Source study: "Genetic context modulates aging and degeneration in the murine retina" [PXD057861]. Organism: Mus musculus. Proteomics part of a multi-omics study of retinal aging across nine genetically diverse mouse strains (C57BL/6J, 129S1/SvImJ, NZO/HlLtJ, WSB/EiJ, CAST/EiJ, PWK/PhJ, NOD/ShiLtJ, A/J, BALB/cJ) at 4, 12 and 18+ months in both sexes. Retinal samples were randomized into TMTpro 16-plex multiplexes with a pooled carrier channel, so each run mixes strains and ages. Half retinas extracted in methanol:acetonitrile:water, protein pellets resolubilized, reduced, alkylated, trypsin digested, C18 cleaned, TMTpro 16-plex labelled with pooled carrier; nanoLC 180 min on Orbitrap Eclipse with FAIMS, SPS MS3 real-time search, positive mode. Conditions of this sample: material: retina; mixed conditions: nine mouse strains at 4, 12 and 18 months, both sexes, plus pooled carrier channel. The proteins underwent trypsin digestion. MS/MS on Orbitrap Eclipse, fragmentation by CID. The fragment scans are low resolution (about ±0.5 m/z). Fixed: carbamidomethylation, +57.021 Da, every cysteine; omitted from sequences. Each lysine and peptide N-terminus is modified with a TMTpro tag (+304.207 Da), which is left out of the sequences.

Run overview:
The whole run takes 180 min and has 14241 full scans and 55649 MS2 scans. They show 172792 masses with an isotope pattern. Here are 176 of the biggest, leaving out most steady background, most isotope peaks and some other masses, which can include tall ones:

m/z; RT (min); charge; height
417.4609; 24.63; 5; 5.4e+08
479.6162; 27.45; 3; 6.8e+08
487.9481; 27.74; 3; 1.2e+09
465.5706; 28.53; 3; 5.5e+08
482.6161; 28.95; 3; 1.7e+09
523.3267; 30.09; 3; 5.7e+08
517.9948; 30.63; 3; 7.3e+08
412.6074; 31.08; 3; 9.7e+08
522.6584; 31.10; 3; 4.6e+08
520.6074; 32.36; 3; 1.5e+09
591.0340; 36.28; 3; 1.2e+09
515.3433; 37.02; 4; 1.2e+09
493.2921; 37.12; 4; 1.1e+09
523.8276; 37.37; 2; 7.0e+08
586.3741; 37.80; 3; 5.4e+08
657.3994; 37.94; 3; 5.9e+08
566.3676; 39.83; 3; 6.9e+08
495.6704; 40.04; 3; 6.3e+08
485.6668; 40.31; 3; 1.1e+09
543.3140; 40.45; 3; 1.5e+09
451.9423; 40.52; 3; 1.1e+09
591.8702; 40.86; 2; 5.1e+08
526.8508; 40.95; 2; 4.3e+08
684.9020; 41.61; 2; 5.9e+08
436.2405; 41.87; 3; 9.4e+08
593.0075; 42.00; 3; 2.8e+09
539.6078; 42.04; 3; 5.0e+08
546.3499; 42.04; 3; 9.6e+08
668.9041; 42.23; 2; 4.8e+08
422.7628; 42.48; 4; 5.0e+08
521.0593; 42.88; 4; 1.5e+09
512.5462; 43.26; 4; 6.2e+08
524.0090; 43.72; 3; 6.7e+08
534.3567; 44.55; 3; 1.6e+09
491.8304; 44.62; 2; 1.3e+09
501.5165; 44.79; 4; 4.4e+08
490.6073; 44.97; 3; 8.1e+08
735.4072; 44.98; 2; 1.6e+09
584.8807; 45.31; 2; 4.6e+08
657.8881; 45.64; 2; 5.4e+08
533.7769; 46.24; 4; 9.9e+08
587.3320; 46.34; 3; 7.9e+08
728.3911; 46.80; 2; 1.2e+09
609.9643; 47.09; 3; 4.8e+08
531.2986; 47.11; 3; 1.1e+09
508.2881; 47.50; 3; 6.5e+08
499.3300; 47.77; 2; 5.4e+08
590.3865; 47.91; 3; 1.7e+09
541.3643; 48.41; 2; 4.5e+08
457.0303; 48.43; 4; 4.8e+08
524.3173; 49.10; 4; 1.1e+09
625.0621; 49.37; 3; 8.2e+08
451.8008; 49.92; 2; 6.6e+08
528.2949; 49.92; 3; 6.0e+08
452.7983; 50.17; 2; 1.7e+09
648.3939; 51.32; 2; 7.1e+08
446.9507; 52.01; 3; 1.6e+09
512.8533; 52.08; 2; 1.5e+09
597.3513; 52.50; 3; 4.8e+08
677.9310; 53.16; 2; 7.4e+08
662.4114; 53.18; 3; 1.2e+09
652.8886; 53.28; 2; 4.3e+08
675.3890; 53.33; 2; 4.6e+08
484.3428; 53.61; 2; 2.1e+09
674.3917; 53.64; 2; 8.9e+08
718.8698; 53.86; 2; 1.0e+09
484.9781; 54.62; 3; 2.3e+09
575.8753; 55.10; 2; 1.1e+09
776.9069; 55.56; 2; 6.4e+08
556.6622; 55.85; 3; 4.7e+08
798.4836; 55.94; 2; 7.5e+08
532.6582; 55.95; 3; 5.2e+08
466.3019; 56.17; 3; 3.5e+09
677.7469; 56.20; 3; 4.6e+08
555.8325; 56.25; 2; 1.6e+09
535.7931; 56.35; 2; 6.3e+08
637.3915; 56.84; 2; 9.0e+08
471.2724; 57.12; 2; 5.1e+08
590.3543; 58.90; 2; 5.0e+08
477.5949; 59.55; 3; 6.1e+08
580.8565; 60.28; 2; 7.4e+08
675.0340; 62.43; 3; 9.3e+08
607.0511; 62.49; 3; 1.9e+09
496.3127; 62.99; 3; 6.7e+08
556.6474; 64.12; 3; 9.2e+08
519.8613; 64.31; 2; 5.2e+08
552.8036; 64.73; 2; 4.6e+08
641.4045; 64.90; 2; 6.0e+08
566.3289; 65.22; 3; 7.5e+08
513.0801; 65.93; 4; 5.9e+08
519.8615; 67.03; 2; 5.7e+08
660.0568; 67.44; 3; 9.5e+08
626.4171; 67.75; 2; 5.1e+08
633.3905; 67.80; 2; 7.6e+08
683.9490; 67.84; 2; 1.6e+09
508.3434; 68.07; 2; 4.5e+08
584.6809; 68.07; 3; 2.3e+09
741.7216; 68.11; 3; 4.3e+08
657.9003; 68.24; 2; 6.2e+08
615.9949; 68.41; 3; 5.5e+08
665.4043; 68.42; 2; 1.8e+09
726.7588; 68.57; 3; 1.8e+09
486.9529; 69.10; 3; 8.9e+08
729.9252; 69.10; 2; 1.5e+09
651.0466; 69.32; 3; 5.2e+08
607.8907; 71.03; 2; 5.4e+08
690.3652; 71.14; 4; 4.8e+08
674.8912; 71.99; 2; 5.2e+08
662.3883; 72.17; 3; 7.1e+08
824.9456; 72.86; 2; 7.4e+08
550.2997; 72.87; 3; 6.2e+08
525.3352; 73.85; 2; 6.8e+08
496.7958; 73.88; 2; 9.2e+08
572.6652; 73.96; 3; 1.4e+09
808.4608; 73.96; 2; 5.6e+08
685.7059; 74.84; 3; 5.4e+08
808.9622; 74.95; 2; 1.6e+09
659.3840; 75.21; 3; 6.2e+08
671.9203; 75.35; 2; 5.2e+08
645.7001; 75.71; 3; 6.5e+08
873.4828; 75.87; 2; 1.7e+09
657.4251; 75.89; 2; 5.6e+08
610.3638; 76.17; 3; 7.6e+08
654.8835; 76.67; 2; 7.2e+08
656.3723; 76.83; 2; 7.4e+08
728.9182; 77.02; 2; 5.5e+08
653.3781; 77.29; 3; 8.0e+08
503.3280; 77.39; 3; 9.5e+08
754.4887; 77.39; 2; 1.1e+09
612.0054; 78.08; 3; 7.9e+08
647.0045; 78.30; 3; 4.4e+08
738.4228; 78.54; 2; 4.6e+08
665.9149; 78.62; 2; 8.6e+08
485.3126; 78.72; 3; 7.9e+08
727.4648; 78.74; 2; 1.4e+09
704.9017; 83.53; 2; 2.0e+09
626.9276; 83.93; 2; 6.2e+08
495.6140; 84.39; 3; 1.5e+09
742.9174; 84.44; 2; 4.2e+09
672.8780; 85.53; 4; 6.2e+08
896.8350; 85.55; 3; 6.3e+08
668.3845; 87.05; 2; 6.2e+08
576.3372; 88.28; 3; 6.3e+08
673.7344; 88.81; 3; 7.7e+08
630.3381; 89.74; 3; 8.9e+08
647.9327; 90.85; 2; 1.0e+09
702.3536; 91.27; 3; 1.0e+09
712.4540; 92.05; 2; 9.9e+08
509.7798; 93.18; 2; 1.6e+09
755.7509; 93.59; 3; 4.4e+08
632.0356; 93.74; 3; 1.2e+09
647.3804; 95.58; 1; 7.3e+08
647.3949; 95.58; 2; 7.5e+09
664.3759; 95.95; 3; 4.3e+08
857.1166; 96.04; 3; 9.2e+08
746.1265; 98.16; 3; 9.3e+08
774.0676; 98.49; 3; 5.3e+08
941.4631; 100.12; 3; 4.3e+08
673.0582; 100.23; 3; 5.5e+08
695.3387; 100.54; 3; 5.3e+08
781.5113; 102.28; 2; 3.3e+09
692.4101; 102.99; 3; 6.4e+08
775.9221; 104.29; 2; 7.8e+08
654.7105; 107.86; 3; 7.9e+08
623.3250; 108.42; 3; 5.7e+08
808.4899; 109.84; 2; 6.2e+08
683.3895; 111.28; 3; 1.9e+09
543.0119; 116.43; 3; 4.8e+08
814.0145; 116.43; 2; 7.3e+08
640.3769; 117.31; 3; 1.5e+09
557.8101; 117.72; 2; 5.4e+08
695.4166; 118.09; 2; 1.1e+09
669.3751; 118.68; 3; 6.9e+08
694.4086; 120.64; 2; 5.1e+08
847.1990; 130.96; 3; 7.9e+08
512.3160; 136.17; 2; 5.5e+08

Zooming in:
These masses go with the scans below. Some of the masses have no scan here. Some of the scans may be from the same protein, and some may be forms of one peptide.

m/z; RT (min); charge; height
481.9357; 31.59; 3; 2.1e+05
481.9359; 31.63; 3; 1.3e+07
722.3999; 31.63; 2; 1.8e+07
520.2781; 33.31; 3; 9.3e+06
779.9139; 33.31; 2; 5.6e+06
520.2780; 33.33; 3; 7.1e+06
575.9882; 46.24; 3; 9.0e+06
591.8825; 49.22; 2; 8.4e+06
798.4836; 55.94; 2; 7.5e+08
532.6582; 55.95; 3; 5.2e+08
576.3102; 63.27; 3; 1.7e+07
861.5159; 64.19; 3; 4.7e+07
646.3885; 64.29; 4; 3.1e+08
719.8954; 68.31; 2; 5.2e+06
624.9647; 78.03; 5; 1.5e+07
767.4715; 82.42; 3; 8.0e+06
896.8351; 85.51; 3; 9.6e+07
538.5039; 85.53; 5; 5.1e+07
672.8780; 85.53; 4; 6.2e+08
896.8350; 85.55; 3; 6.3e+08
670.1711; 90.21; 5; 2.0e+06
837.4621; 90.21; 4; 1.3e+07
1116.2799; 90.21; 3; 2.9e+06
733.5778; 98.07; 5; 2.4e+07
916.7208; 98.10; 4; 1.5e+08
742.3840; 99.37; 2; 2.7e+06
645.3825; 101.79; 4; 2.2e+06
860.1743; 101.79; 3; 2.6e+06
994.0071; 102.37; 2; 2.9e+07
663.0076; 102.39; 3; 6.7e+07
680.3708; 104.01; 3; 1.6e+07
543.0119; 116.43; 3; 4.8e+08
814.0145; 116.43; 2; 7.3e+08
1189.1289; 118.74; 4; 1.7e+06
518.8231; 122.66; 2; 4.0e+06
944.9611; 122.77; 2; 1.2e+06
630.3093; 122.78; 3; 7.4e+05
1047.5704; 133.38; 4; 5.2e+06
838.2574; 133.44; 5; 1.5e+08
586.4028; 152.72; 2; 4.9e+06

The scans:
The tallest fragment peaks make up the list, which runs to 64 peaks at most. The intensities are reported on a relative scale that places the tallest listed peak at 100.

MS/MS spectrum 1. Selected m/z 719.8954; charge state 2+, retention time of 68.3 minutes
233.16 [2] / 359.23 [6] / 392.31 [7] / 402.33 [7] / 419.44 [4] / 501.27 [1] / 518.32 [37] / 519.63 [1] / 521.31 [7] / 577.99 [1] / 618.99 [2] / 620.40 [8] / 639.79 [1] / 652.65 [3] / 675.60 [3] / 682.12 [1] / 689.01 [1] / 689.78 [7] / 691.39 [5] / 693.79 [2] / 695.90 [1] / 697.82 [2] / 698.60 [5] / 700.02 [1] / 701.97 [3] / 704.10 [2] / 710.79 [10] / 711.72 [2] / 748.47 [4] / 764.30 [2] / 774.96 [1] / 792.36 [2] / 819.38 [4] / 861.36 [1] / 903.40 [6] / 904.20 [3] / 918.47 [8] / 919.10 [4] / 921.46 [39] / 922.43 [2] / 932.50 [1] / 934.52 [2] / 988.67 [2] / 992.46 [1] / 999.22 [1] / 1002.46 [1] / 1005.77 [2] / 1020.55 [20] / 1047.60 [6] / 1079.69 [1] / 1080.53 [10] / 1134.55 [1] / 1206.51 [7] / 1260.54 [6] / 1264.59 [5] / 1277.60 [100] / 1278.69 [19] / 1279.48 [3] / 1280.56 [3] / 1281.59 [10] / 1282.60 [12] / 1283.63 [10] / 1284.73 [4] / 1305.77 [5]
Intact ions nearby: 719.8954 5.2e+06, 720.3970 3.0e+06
Annotated peaks: b1 (392.31), y4 (518.32), b2 (521.31), b3 (620.40), b4 (691.39), p-H2O++ (710.79), y6 (748.47), b5 (792.36), y7 (819.38), b6-H2O (903.40), b6-H2O iso1 (904.20), y8 (918.47), b6 (921.46), b6 iso1 (922.43), b7 (1020.55), y9 (1047.60), b9 (1264.59)
Peptide matches:
#1 SEVATEVPFR: 99%

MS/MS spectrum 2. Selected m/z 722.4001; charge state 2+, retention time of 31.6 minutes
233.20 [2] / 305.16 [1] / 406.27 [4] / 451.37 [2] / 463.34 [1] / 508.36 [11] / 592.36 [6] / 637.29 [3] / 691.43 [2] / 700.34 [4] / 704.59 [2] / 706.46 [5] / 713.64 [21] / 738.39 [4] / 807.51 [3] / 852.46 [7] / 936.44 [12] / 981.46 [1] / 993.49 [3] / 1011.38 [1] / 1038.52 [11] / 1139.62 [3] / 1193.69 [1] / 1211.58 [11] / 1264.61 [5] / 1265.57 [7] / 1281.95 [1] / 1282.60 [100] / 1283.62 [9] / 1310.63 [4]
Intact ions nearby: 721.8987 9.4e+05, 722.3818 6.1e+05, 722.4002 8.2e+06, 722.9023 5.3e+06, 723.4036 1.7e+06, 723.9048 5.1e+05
Annotated peaks: b1 (406.27), y1 (451.37), b2 (463.34), y2 (508.36), b3 (592.36), y3 (637.29), b4 (706.46), p-H2O++ (713.64), y4 (738.39), b5 (807.51), y5 (852.46), b6 (936.44), b7 (993.49), y7 (1038.52)
Peptide matches:
#1 TGENTEGK: 99%

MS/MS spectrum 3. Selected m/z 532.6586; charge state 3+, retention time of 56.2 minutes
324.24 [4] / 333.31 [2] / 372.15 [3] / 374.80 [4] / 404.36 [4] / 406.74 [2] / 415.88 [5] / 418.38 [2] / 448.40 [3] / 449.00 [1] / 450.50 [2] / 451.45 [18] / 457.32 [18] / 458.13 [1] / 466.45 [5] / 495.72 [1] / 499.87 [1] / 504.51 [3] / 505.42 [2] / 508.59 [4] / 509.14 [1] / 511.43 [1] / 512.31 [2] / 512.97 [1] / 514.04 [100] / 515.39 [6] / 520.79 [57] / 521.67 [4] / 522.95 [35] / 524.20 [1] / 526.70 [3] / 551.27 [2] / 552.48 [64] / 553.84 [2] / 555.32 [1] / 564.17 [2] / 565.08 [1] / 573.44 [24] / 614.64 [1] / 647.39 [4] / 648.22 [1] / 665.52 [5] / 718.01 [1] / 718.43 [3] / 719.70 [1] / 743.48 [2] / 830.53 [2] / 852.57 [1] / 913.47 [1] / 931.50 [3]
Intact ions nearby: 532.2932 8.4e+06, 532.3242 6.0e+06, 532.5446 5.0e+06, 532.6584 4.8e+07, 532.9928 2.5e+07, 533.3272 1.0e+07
Annotated peaks: y3++ (333.31), b1 (404.36), b5++ (415.88), y1 (451.45), b6-H2O++ (457.32), b6++ (466.45), a2 (504.51), b7-H2O++ (514.04), b2-NH3 (515.39), b7++ (522.95), y2 (552.48), b8++ (573.44), y3 (665.52), b4 (743.48), b5 (830.53), b6 (931.50)
Peptide matches:
#1 VQPNSTLTK: 99%

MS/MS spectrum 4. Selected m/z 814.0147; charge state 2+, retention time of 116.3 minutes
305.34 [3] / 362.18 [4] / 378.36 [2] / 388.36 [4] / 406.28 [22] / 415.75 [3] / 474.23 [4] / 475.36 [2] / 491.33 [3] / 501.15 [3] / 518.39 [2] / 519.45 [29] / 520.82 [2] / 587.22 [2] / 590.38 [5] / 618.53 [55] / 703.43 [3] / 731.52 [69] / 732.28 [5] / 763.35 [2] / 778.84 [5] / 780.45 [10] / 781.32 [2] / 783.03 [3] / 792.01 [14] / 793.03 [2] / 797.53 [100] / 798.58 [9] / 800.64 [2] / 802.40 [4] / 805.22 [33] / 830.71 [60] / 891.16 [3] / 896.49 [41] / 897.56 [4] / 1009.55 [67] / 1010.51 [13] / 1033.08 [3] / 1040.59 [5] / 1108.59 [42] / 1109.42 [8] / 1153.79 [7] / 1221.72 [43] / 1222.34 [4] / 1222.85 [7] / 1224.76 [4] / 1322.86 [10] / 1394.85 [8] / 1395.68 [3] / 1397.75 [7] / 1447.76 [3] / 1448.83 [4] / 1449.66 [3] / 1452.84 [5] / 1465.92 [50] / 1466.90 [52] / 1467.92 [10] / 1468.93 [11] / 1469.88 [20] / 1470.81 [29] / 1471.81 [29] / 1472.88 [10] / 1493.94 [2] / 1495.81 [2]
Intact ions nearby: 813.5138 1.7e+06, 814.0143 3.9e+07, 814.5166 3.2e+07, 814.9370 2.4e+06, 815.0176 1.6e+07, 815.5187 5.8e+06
Annotated peaks: a1 (378.36), b1 (406.28), y4 (474.23), a2 (491.33), b2 (519.45), y5 (587.22), a3 (590.38), b3 (618.53), a4 (703.43), b4 (731.52), y7-NH3 (780.45), y7-NH3 iso1 (781.32), y7 (797.53), y7 iso1 (798.58), p-H2O++ (805.22), b5 (830.71), y8 (896.49), y8 iso1 (897.56), y9 (1009.55), y9 iso1 (1010.51), b7 (1040.59), y10 (1108.59), y10 iso1 (1109.42), b8 (1153.79), y11 (1221.72), b9 (1224.76), b11 (1452.84)
Peptide matches:
#1 TLVLVPLLANNR: 99%

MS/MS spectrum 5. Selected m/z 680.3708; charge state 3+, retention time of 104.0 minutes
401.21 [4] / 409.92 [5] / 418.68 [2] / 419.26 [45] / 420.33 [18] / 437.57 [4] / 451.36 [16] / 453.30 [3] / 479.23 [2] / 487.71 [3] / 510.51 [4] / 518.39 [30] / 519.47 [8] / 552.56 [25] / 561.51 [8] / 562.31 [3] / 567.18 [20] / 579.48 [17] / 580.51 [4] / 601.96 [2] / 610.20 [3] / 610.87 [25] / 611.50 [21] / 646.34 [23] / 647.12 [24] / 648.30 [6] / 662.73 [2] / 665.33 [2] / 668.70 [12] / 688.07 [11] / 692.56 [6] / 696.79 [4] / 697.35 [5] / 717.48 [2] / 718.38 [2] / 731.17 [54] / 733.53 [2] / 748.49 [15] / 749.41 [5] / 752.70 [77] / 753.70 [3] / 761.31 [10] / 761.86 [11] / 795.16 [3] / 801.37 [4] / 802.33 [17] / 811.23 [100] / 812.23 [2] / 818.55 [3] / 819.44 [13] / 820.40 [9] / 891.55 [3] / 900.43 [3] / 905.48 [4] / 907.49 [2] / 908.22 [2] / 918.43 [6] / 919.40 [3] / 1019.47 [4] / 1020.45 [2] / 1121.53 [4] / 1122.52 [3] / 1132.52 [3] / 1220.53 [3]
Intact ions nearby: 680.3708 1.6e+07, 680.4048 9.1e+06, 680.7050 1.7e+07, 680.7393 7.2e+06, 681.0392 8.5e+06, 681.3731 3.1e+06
Against scan 1, this peptide measures about 600.31 Da heavier. Recurring here: that scan's y4, y6, y7 and y8. Shifted by that mass: that scan's b2 to 1121.53 (b8 here).
Annotated peaks: y3 (419.26), y4 (518.39), y4 iso1 (519.47), b8-H2O++ (552.56), b8++ (561.51), b9++ (610.87), y11++ (611.50), b10++ (646.34), b11-H2O++ (688.07), b4 (717.48), y6 (748.49), y6 iso1 (749.41), b12-H2O++ (752.70), b12++ (761.86), b13++ or y15++ (811.23), b5 (818.55), y7 (819.44), b6 (905.48), y8 (918.43), y8 iso1 (919.40), b8 (1121.53), b8 iso1 (1122.52)
Peptide matches:
#1 LGELTSSEVATEVPFR: 99%

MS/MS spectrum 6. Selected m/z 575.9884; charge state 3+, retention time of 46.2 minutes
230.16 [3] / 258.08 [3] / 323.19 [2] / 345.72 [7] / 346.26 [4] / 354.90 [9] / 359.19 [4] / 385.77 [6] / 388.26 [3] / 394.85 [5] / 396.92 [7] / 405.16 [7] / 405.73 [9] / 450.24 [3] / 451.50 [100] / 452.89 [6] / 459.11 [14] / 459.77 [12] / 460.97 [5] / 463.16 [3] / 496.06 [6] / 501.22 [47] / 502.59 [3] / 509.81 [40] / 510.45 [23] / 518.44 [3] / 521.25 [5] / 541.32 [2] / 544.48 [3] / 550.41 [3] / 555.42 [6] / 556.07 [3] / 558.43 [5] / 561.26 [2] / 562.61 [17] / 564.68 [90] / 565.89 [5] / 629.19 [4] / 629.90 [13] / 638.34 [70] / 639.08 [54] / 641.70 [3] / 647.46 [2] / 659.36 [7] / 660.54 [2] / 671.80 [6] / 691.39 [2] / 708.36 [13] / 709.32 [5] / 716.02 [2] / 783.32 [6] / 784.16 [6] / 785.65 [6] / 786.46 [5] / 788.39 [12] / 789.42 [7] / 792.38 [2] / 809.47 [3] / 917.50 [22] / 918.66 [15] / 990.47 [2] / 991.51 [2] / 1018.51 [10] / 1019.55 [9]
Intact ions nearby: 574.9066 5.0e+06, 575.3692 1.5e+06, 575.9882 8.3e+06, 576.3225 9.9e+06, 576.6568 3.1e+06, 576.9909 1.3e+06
Annotated peaks: y3++ (354.90), y4++ (405.73), y1 (451.50), b6++ (459.11), b2 (501.22), b7++ (509.81), b8-H2O++ (564.68), b9++ (638.34), b4 (659.36), b4 iso1 (660.54), y3-NH3 (691.39), y3 (708.36), y3 iso1 (709.32), b5 (788.39), b5 iso1 (789.42), y4-NH3 (792.38), y4 (809.47), b6 (917.50), b6 iso1 (918.66), b7 (1018.51)
Peptide matches:
#1 PVASEETQEK: 99%

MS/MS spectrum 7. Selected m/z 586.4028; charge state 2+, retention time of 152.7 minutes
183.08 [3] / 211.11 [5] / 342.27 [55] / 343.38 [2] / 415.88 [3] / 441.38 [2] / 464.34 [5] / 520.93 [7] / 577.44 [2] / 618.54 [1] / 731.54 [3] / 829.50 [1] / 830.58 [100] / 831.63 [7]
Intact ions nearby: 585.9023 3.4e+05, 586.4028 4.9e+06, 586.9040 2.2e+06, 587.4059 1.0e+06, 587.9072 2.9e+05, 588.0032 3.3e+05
Against scan 4, the neutral mass is about 455.22 Da lighter. The peaks in common include scan 4's b3, b4 and b5. Shifted by that mass: scan 4's y7 to 342.27 (y3 here), y8 to 441.38 (y4 here).
Annotated peaks: y3 (342.27), y4 (441.38), b3 (618.54), b4 (731.54), b5 (830.58), b5 iso1 (831.63)
Peptide matches:
#1 TLVLVPLL: 85%

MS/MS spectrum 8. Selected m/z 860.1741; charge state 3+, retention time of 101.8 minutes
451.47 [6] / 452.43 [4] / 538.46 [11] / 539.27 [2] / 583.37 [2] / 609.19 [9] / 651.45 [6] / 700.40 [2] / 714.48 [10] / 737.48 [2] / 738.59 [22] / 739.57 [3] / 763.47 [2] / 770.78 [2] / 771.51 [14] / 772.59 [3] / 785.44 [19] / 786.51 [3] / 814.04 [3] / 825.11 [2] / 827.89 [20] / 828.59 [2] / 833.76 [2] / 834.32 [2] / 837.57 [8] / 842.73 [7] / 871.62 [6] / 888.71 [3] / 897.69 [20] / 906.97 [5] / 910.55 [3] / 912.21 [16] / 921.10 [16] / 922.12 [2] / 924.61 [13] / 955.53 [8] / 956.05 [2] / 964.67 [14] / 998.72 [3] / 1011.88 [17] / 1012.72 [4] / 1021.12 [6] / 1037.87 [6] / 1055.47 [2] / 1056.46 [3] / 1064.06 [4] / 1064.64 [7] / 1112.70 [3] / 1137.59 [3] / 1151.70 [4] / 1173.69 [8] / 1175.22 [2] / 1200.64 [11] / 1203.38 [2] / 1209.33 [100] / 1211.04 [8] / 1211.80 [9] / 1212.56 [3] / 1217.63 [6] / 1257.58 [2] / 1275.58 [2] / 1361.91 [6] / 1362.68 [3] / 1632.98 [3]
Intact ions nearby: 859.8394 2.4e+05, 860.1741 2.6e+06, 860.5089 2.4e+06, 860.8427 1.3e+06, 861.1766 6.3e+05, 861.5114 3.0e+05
Annotated peaks: y1 (451.47), y2 (538.46), y2 iso1 (539.27), b2 (583.37), y3 (651.45), b7++ (714.48), y4 (738.59), y4 iso1 (739.57), b8++ (771.51), b4 (785.44), b4 iso1 (786.51), b9++ (827.89), y5 (837.57), b10++ (871.62), y11-H2O++ (888.71), y11++ (897.69), b11-H2O++ (912.21), b11++ (921.10), y6 (924.61), y12++ or b12-H2O++ (955.53), b12++ (964.67), y13++ (998.72), b13++ (1021.12), y8 (1151.70), b5-NH3 (1200.64), b5 (1217.63), y10 (1361.91)
Peptide matches:
#1 FMSDKPLNLSVSLSK: 99%

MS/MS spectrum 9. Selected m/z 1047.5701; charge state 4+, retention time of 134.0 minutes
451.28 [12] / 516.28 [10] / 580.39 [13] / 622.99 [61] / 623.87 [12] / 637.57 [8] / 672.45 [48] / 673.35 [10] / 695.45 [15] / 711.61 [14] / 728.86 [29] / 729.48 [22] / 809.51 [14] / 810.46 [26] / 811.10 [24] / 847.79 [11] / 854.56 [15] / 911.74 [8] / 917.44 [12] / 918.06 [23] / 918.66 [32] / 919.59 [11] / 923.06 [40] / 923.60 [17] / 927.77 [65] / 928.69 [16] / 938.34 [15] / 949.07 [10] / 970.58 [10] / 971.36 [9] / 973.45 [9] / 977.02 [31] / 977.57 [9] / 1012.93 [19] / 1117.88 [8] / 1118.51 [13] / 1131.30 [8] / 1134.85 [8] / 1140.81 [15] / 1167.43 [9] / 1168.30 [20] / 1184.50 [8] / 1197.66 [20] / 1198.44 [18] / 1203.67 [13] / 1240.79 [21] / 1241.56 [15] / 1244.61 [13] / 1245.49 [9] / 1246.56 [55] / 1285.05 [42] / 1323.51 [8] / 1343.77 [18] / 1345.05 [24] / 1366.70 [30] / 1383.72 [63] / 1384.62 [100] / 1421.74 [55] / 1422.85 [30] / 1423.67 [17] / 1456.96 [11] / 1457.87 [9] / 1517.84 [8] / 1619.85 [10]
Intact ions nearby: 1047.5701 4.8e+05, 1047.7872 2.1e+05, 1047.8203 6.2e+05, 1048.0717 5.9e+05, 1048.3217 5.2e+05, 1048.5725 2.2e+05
Annotated peaks: y1 (451.28), y2 (580.39), b9++ (622.99), b10++ (672.45), y10++ (711.61), y4 (809.51), y11++ (927.77), y5 (938.34), y19+++ (949.07), y12++ (977.02), b17++ (1118.51), y14-H2O++ (1131.30), y15++ (1197.66), b9 (1244.61), b9 iso1 (1245.49), y17++ (1285.05), b10 (1343.77), y18++ (1366.70), b19++ (1383.72), y10 (1421.74), b11 (1456.96), b11 iso1 (1457.87), b22++ (1517.84), b12 (1619.85)
Peptide matches:
#1 VSVEQIANVVLYSSDYYVKPVASEETQEK: 99%

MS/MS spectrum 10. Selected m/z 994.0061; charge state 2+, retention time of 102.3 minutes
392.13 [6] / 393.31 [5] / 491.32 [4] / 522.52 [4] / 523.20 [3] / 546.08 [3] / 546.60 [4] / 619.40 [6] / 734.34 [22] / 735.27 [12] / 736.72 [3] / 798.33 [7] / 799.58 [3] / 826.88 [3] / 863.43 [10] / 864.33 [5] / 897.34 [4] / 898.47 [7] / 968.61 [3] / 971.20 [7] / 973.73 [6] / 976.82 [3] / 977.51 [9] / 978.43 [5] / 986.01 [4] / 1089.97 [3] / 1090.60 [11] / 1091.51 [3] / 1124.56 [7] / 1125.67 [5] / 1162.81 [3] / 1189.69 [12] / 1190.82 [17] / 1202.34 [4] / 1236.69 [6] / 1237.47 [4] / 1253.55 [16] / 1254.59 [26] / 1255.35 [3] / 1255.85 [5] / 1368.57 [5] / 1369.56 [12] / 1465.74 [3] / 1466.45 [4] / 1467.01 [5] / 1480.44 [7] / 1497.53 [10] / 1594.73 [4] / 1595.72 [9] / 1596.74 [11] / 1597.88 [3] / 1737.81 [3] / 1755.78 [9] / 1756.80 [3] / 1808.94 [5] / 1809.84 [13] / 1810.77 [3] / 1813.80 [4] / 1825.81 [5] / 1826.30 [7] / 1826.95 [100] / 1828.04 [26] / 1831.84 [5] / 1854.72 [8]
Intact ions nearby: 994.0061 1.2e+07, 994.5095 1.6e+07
Annotated peaks: b1 (392.13), b2 (491.32), b3 (619.40), b4 (734.34), b4 iso1 (735.27), y6 (798.33), b5 (863.43), b5 iso1 (864.33), y7 (897.34), b6 (977.51), b6 iso1 (978.43), b7 (1090.60), b7 iso1 (1091.51), y9 (1124.56), y9 iso1 (1125.67), b8 (1189.69), y10 (1253.55), y11 (1368.57), b10 (1465.74), b11 (1594.73), y13 (1595.72), y13 iso1 (1596.74)
Peptide matches:
#1 SVQDENLVFEEFAR: 99%

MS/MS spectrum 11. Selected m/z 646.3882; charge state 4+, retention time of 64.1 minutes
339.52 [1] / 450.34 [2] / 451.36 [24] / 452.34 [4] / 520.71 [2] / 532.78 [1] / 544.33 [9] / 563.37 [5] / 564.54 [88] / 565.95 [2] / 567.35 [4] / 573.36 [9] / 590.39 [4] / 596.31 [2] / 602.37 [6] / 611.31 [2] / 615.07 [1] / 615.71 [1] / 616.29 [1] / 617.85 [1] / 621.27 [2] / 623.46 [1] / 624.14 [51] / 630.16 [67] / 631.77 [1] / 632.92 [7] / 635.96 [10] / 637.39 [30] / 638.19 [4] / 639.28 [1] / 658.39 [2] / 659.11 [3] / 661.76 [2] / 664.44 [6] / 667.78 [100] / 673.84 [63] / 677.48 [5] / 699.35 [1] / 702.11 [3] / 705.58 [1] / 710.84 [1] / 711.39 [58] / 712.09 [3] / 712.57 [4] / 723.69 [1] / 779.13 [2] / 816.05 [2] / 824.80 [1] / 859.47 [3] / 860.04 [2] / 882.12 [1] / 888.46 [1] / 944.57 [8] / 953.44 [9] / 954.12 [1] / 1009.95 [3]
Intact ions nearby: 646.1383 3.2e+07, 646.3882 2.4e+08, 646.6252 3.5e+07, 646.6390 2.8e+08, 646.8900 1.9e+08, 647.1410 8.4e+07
Annotated peaks: y1 (451.36), y1 iso1 (452.34), b9+++ (544.33), y2 (564.54), b10+++ (573.36), b13+++ (673.84), y3 (677.48), b10++ (859.47), b12-H2O++ (944.57), b12++ (953.44)
Peptide matches:
#1 IKHEDTNLASSTIIK: 95%

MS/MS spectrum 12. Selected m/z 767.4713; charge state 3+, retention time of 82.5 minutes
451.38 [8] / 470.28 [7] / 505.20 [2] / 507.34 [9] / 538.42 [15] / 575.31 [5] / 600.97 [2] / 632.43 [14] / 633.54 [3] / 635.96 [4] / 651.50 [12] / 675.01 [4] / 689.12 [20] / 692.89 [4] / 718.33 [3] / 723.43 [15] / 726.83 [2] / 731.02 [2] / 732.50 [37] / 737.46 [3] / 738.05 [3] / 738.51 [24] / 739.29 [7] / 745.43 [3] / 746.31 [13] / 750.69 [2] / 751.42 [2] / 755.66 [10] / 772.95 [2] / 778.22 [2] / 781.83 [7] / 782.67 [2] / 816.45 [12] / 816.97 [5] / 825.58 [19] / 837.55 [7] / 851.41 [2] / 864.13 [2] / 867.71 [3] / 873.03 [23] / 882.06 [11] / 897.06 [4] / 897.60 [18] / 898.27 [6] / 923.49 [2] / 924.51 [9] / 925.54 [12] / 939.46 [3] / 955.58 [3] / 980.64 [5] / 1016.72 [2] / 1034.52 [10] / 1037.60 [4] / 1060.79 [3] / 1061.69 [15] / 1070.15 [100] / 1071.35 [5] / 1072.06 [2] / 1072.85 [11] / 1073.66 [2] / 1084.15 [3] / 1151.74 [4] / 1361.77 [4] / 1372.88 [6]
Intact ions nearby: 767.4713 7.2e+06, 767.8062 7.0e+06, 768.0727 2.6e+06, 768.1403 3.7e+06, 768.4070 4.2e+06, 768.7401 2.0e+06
Relative to scan 8, this peptide measures about 278.11 Da lighter. Shared peaks include that scan's y1, y2, y3, y4, y5, y6, y8 and y11++. Moved by the same mass, divided by the ion's charge: that scan's b4 to 507.34 (b2 here), b8++ to 632.43 (b6++ here), b9++ to 689.12 (b7++ here), b10++ to 732.50 (b8++ here), b12++ to 825.58 (b10++ here).
Annotated peaks: y1 (451.38), b2 (507.34), y2 (538.42), b6++ (632.43), y3 (651.50), b7++ (689.12), b8-H2O++ (723.43), b8++ (732.50), y4 (738.51), b10-H2O++ (816.45), b10++ (825.58), y5 (837.55), b11-H2O++ (873.03), b11++ (882.06), y11++ (897.60), y6 (924.51), b12++ (925.54), y8 (1151.74)
Peptide matches:
#1 SDKPLNLSVSLSK: 99%

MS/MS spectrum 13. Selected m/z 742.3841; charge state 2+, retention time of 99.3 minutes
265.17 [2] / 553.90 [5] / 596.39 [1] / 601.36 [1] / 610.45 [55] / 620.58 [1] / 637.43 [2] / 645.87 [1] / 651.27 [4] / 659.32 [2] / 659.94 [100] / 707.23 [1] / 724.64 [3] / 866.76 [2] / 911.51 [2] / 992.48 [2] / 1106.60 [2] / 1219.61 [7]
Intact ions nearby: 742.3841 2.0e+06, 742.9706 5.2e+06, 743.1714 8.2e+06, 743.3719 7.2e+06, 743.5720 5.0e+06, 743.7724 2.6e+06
Annotated peaks: y2 (265.17), b6 (992.48), b7 (1106.60), b8 (1219.61)
Peptide matches:
#1 ESVQDENLVF: 90%

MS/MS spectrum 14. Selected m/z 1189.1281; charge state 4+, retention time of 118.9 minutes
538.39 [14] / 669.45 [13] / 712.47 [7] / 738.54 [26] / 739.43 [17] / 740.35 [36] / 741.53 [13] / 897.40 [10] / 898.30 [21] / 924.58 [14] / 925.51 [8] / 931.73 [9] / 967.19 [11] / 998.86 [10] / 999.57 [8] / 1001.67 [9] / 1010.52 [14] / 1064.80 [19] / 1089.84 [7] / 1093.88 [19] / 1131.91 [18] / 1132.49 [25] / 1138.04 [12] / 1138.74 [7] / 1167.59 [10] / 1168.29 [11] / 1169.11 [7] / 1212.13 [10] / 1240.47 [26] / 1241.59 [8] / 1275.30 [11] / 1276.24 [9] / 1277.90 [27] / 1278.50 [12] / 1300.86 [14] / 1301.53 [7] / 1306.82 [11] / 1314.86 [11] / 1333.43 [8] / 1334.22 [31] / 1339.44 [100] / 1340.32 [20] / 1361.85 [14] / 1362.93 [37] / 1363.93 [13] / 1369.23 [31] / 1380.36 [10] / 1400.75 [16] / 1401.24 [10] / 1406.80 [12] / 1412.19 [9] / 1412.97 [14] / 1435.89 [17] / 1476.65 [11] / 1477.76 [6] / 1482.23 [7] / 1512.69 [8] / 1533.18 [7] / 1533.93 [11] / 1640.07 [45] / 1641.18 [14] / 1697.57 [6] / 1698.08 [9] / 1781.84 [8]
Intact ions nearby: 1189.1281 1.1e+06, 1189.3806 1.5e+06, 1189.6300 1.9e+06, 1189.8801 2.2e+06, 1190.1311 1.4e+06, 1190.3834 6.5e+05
Compared with scan 8, this peptide measures about 2174.98 Da heavier. Shared peaks include scan 8's y2, y4, y6, y10 and y13++.
Annotated peaks: y2 (538.39), b3 (669.45), a4 (712.47), y4 (738.54), b4 (740.35), b4 iso1 (741.53), y6 (924.58), y6 iso1 (925.51), y13++ (998.86), b25+++ (1131.91), b20++ (1240.47), y17++ (1275.30), b31+++ (1339.44), y10 (1361.85), y19++ (1412.19), b11 (1476.65), b11 iso1 (1477.76)
Peptide matches:
#1 VQHAPPEMGPQPSAEASWQFFMSDKPLNLSVSLSK: 90%

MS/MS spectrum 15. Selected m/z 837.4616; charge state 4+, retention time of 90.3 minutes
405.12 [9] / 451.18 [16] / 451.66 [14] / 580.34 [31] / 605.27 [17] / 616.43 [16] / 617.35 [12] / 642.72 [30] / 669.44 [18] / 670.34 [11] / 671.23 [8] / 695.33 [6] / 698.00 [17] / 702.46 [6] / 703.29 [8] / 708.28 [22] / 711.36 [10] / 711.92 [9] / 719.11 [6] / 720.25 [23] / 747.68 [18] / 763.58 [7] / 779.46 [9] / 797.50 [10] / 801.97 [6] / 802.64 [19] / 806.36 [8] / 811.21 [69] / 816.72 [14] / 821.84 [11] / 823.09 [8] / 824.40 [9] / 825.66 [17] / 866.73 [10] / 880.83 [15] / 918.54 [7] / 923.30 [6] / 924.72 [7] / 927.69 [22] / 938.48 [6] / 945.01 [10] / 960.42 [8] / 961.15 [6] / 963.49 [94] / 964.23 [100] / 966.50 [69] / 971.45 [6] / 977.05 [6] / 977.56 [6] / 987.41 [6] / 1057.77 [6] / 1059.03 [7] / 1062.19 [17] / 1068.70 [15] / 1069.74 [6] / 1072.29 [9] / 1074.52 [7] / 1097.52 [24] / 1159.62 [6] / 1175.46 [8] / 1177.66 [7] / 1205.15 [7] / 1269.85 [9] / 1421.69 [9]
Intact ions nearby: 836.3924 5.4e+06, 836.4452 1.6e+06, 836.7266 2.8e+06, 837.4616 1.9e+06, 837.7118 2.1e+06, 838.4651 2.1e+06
Against scan 9, this peptide measures about 840.43 Da lighter. The peaks in common include scan 9's y1, y2, y5, y10, y10++, y11++ and y12++. Shifted by that mass, divided by the ion's charge: scan 9's b11 to 616.43 (b3 here), b12 to 779.46 (b4 here), b17++ to 698.00 (b9++ here), b19++ to 963.49 (b11++ here), b22++ to 1097.52 (b14++ here).
Annotated peaks: y1 (451.18), y2 (580.34), b3 (616.43), b9++ (698.00), y10-H2O++ (702.46), y3 (708.28), y10++ (711.36), b10++ (747.68), b4 (779.46), y11-H2O++ (918.54), y11++ (927.69), y5 (938.48), b11++ (963.49), y12++ (977.05), b7 (1068.70), b7 iso1 (1069.74), b14++ (1097.52), b16++ (1205.15), b17++ (1269.85), y10 (1421.69)
Peptide matches:
#1 VVLYSSDYYVKPVASEETQEK: 99%

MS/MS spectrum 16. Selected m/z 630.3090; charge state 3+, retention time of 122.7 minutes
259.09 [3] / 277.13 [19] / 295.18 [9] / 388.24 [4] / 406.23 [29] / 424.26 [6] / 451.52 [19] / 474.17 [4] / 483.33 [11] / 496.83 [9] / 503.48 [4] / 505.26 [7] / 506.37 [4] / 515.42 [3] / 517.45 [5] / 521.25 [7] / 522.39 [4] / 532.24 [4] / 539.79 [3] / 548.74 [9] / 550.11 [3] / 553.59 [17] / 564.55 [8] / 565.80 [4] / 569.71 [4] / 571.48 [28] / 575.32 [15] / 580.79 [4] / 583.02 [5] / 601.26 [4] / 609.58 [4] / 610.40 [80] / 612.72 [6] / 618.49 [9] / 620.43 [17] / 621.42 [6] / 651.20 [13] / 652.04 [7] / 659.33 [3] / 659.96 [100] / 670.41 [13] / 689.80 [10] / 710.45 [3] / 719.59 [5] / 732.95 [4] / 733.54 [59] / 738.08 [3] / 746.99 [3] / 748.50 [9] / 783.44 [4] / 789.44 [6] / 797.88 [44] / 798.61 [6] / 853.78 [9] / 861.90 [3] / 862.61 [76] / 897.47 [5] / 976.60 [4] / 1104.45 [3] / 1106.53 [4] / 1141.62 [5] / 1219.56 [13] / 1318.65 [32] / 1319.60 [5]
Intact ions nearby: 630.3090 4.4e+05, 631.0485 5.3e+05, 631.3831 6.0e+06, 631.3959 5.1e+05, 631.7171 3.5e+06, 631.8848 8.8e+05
Against scan 13, this peptide measures about 405.15 Da heavier. Recurring here: scan 13's b7 and b8. Moved by the same mass: scan 13's y2 to 670.41 (y5 here).
Annotated peaks: y2-H2O (277.13), y2 (295.18), y3-H2O or a1 (406.23), y3 (424.26), b6++ (496.83), b2 (521.25), b7++ (553.59), y4 or y9++ (571.48), b8++ (610.40), b3 (620.43), b3 iso1 (621.42), b9++ (659.96), y5 (670.41), b10++ (733.54), b4 (748.50), y6 (783.44), b11++ (797.88), b12++ (862.61), y7 (897.47), b7 (1106.53), y9 (1141.62), b8 (1219.56), b9 (1318.65), b9 iso1 (1319.60)
Peptide matches:
#1 ESVQDENLVFEEF: 99%

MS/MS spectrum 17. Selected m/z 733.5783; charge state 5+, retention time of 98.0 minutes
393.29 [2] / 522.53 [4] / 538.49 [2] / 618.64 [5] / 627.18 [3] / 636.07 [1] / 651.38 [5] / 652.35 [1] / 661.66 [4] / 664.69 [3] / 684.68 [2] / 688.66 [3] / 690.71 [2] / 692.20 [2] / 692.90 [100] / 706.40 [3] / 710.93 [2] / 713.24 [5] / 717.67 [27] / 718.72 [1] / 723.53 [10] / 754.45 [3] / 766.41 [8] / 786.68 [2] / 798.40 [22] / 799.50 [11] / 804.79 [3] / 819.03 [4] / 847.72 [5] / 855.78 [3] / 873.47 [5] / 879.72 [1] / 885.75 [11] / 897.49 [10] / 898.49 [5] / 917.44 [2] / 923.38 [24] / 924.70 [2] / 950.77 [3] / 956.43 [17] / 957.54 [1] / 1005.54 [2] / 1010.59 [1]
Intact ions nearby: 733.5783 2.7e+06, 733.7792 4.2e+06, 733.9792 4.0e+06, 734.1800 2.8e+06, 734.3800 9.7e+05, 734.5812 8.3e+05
Annotated peaks: y5 (651.38), y5 iso1 (652.35), b14+++ (723.53), y6 (798.40), y6 iso1 (799.50), b18+++ (885.75), y7 (897.49), y7 iso1 (898.49), b19+++ (923.38), b20+++ (956.43)
Peptide matches:
#1 LMHPQPEDPAKESVQDENLVFEEFAR: 99%

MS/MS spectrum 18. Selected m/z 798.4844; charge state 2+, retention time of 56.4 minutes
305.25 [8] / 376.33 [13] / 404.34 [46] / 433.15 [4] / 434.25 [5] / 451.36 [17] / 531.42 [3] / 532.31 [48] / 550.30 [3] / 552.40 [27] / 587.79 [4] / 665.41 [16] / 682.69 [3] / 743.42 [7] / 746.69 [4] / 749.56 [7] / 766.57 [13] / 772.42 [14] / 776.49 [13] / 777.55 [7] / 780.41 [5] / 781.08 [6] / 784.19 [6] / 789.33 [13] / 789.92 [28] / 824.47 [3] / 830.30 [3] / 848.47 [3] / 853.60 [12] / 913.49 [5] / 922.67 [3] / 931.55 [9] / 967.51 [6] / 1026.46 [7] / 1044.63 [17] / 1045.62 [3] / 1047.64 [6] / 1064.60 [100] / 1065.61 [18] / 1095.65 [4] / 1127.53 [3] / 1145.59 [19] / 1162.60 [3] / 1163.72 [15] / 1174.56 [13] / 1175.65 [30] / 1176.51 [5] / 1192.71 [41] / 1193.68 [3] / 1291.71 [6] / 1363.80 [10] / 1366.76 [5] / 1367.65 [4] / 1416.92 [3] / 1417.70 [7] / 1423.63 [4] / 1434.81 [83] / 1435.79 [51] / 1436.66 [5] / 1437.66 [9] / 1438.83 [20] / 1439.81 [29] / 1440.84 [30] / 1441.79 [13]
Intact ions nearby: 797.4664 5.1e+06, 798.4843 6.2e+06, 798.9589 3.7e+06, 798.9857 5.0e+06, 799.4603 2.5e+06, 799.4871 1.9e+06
The same neutral mass as scan 3, at another charge and at about the same time. The peaks in common include that scan's b1, b4, b6, y1, y2 and y3.
Annotated peaks: a1 (376.33), b1 (404.34), y1-NH3 (434.25), y1 (451.36), b2 (532.31), y2 (552.40), y3 (665.41), b4 (743.42), y4-NH3 (749.56), y4 (766.57), p-H2O++ (789.33), y5 (853.60), b6-H2O (913.49), b6 (931.55), y6 (967.51), b7 (1044.63), b7 iso1 (1045.62), y7-NH3 (1047.64), y7 (1064.60), y7 iso1 (1065.61), b8 (1145.59), y8-NH3 (1175.65), y8-NH3 iso1 (1176.51), y8 (1192.71), y8 iso1 (1193.68)
Peptide matches:
#1 VQPNSTLTK: 99%

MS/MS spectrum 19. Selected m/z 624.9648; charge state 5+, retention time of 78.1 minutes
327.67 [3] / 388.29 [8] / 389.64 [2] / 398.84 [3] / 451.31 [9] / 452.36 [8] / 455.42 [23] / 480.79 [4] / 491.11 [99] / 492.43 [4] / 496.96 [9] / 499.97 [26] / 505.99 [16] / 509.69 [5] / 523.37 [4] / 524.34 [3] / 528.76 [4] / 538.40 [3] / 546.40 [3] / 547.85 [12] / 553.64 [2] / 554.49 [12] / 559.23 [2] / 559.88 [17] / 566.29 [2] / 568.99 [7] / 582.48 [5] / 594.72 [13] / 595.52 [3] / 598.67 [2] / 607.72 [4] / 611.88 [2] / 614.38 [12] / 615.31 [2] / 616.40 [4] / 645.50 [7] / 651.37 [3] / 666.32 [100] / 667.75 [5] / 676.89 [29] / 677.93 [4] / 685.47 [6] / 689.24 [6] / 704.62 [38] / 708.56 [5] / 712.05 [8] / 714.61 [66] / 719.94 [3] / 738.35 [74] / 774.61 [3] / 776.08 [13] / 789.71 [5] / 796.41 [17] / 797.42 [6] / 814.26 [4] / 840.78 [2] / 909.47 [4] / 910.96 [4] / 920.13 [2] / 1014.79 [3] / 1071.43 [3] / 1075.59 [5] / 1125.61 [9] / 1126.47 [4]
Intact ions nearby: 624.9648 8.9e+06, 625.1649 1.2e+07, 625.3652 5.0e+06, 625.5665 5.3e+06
Annotated peaks: y1 (451.31), b6++ (455.42), y3++ (491.11), b7++ (505.99), b2 (523.37), b8-H2O++ (554.49), a3 (566.29), b9++ (611.88), y9+++ (666.32), y10+++ (704.62), y11+++ (738.35), y12+++ (776.08), b5 (796.41), b5 iso1 (797.42), b6 (909.47), b8 (1125.61), b8 iso1 (1126.47)
Peptide matches:
#1 AFASDITDPEEDKIPKK: 99%

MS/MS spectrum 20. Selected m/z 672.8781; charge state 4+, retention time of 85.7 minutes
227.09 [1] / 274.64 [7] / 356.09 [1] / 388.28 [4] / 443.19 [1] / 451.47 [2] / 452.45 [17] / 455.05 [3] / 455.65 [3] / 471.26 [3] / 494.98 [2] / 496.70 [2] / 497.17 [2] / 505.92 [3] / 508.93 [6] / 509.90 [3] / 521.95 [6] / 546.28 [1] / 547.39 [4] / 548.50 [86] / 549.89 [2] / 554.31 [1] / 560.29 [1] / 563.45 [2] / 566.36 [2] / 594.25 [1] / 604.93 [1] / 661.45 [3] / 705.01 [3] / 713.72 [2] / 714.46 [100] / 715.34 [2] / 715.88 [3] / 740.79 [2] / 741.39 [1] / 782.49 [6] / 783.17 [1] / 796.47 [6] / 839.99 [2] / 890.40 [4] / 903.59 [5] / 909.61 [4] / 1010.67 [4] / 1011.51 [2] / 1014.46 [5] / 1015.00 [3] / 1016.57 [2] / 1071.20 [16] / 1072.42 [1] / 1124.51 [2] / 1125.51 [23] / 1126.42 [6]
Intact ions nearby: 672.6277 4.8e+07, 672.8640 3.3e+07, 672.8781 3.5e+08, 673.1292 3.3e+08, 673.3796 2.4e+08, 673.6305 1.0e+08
Against scan 19, this peptide measures about 432.30 Da lighter. Recurring here: that scan's b5, b6, b8 and y1.
Annotated peaks: y1 (451.47), y4++ (547.39), y2 (548.50), y3 (661.45), y8++ (782.49), b5 (796.47), b6 (909.61), b7 (1010.67), b7 iso1 (1011.51), b14++ (1071.20), b8 (1125.51), b8 iso1 (1126.42)
Peptide matches:
#1 AFASDITDPEEDKIPK: 99%

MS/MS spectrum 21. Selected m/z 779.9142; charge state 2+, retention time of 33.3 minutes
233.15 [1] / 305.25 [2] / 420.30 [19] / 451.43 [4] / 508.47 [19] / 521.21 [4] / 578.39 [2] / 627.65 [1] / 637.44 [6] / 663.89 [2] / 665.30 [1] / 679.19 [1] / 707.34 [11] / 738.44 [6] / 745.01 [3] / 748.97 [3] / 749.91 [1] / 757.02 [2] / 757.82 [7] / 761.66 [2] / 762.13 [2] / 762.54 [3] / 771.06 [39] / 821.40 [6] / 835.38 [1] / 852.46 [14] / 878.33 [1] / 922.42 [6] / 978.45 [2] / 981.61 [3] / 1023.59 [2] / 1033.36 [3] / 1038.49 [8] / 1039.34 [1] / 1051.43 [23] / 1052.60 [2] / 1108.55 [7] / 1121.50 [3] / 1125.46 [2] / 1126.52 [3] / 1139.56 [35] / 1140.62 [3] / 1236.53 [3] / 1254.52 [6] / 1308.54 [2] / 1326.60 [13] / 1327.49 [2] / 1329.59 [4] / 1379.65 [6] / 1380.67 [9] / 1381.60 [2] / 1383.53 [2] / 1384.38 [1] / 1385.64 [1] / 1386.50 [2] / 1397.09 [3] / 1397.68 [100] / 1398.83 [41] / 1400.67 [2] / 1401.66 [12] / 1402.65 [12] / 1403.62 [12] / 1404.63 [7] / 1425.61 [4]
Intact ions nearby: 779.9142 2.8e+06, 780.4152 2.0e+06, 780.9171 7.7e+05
Compared with scan 2, this peptide measures about 115.03 Da heavier. Recurring here: that scan's y1, y2, y3, y4, y5 and y7. Moved by the same mass: that scan's b1 to 521.21 (b2 here), b2 to 578.39 (b3 here), b3 to 707.34 (b4 here), b4 to 821.40 (b5 here), b5 to 922.42 (b6 here).
Annotated peaks: b1 (420.30), y1 (451.43), y2 (508.47), b2 (521.21), b3 (578.39), y3 (637.44), b4 (707.34), y4 (738.44), p-H2O++ (771.06), b5 (821.40), y5 (852.46), b6 (922.42), y6 (981.61), b7-H2O (1033.36), y7 (1038.49), y7 iso1 (1039.34), b7 (1051.43), b7 iso1 (1052.60), b8 (1108.55), y8-H2O (1121.50), y8 (1139.56), y8 iso1 (1140.62)
Peptide matches:
#1 DTGENTEGK: 99%

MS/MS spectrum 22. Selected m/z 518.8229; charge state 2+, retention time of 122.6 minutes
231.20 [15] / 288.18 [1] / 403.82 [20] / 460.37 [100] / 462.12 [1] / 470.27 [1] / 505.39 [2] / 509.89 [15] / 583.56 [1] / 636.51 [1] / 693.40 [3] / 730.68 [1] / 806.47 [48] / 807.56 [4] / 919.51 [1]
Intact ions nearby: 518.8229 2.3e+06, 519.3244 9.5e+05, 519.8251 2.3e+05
Annotated peaks: y2 (231.20), b2 (505.39), p-H2O++ (509.89), b4 (693.40), b5 (806.47), b5 iso1 (807.56), b6 (919.51)
Peptide matches:
#1 TVMGILV: 99%

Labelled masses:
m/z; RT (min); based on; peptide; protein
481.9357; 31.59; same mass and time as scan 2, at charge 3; TGENTEGK; Sag
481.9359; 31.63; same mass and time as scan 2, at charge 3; TGENTEGK; Sag
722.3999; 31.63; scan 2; TGENTEGK; Sag
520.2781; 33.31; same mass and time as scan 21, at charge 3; DTGENTEGK; Sag
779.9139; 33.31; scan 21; DTGENTEGK; Sag
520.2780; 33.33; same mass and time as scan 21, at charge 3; DTGENTEGK; Sag
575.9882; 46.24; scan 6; PVASEETQEK; Sag
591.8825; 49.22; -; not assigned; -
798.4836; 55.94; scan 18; VQPNSTLTK; Sag
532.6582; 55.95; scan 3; VQPNSTLTK; Sag
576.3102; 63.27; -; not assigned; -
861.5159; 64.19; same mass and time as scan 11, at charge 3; IKHEDTNLASSTIIK; Sag
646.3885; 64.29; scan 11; IKHEDTNLASSTIIK; Sag
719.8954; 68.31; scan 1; SEVATEVPFR; Sag
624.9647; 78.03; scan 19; AFASDITDPEEDKIPKK; Sag
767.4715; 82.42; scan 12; SDKPLNLSVSLSK; Sag
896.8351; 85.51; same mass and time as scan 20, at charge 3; AFASDITDPEEDKIPK; Sag
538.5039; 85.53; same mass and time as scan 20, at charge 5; AFASDITDPEEDKIPK; Sag
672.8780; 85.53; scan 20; AFASDITDPEEDKIPK; Sag
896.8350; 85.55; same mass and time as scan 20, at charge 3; AFASDITDPEEDKIPK; Sag
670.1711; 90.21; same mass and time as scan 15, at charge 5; VVLYSSDYYVKPVASEETQEK; Sag
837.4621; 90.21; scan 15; VVLYSSDYYVKPVASEETQEK; Sag
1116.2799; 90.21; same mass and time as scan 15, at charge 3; VVLYSSDYYVKPVASEETQEK; Sag
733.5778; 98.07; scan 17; LMHPQPEDPAKESVQDENLVFEEFAR; Sag
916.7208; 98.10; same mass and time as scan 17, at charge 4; LMHPQPEDPAKESVQDENLVFEEFAR; Sag
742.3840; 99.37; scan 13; ESVQDENLVF; Sag
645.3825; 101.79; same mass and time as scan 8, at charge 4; FMSDKPLNLSVSLSK; Sag
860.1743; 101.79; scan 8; FMSDKPLNLSVSLSK; Sag
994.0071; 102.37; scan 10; SVQDENLVFEEFAR; Sag
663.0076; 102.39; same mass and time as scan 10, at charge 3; SVQDENLVFEEFAR; Sag
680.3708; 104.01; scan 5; LGELTSSEVATEVPFR; Sag
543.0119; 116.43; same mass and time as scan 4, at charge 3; TLVLVPLLANNR; Sag
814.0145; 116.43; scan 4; TLVLVPLLANNR; Sag
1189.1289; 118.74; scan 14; VQHAPPEMGPQPSAEASWQFFMSDKPLNLSVSLSK; Sag
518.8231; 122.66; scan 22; TVMGILV; Sag
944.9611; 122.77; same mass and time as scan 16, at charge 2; ESVQDENLVFEEF; Sag
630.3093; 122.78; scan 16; ESVQDENLVFEEF; Sag
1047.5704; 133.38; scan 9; VSVEQIANVVLYSSDYYVKPVASEETQEK; Sag
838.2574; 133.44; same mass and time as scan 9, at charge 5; VSVEQIANVVLYSSDYYVKPVASEETQEK; Sag
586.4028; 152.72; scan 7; TLVLVPLL; Sag

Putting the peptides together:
- Scans 1, 2, 3, 4, 5, 6, 7, 8, 9, 10, 11, 12, 13, 14, 15, 16, 17, 18, 19, 20, 21 and 22: 21 peptides of S-arrestin (Sag, P20443). These scans cover residues 152-168, 178-212, 240-289, 300-314, 320-326, 340-381 and 386-394 of its 403 residues.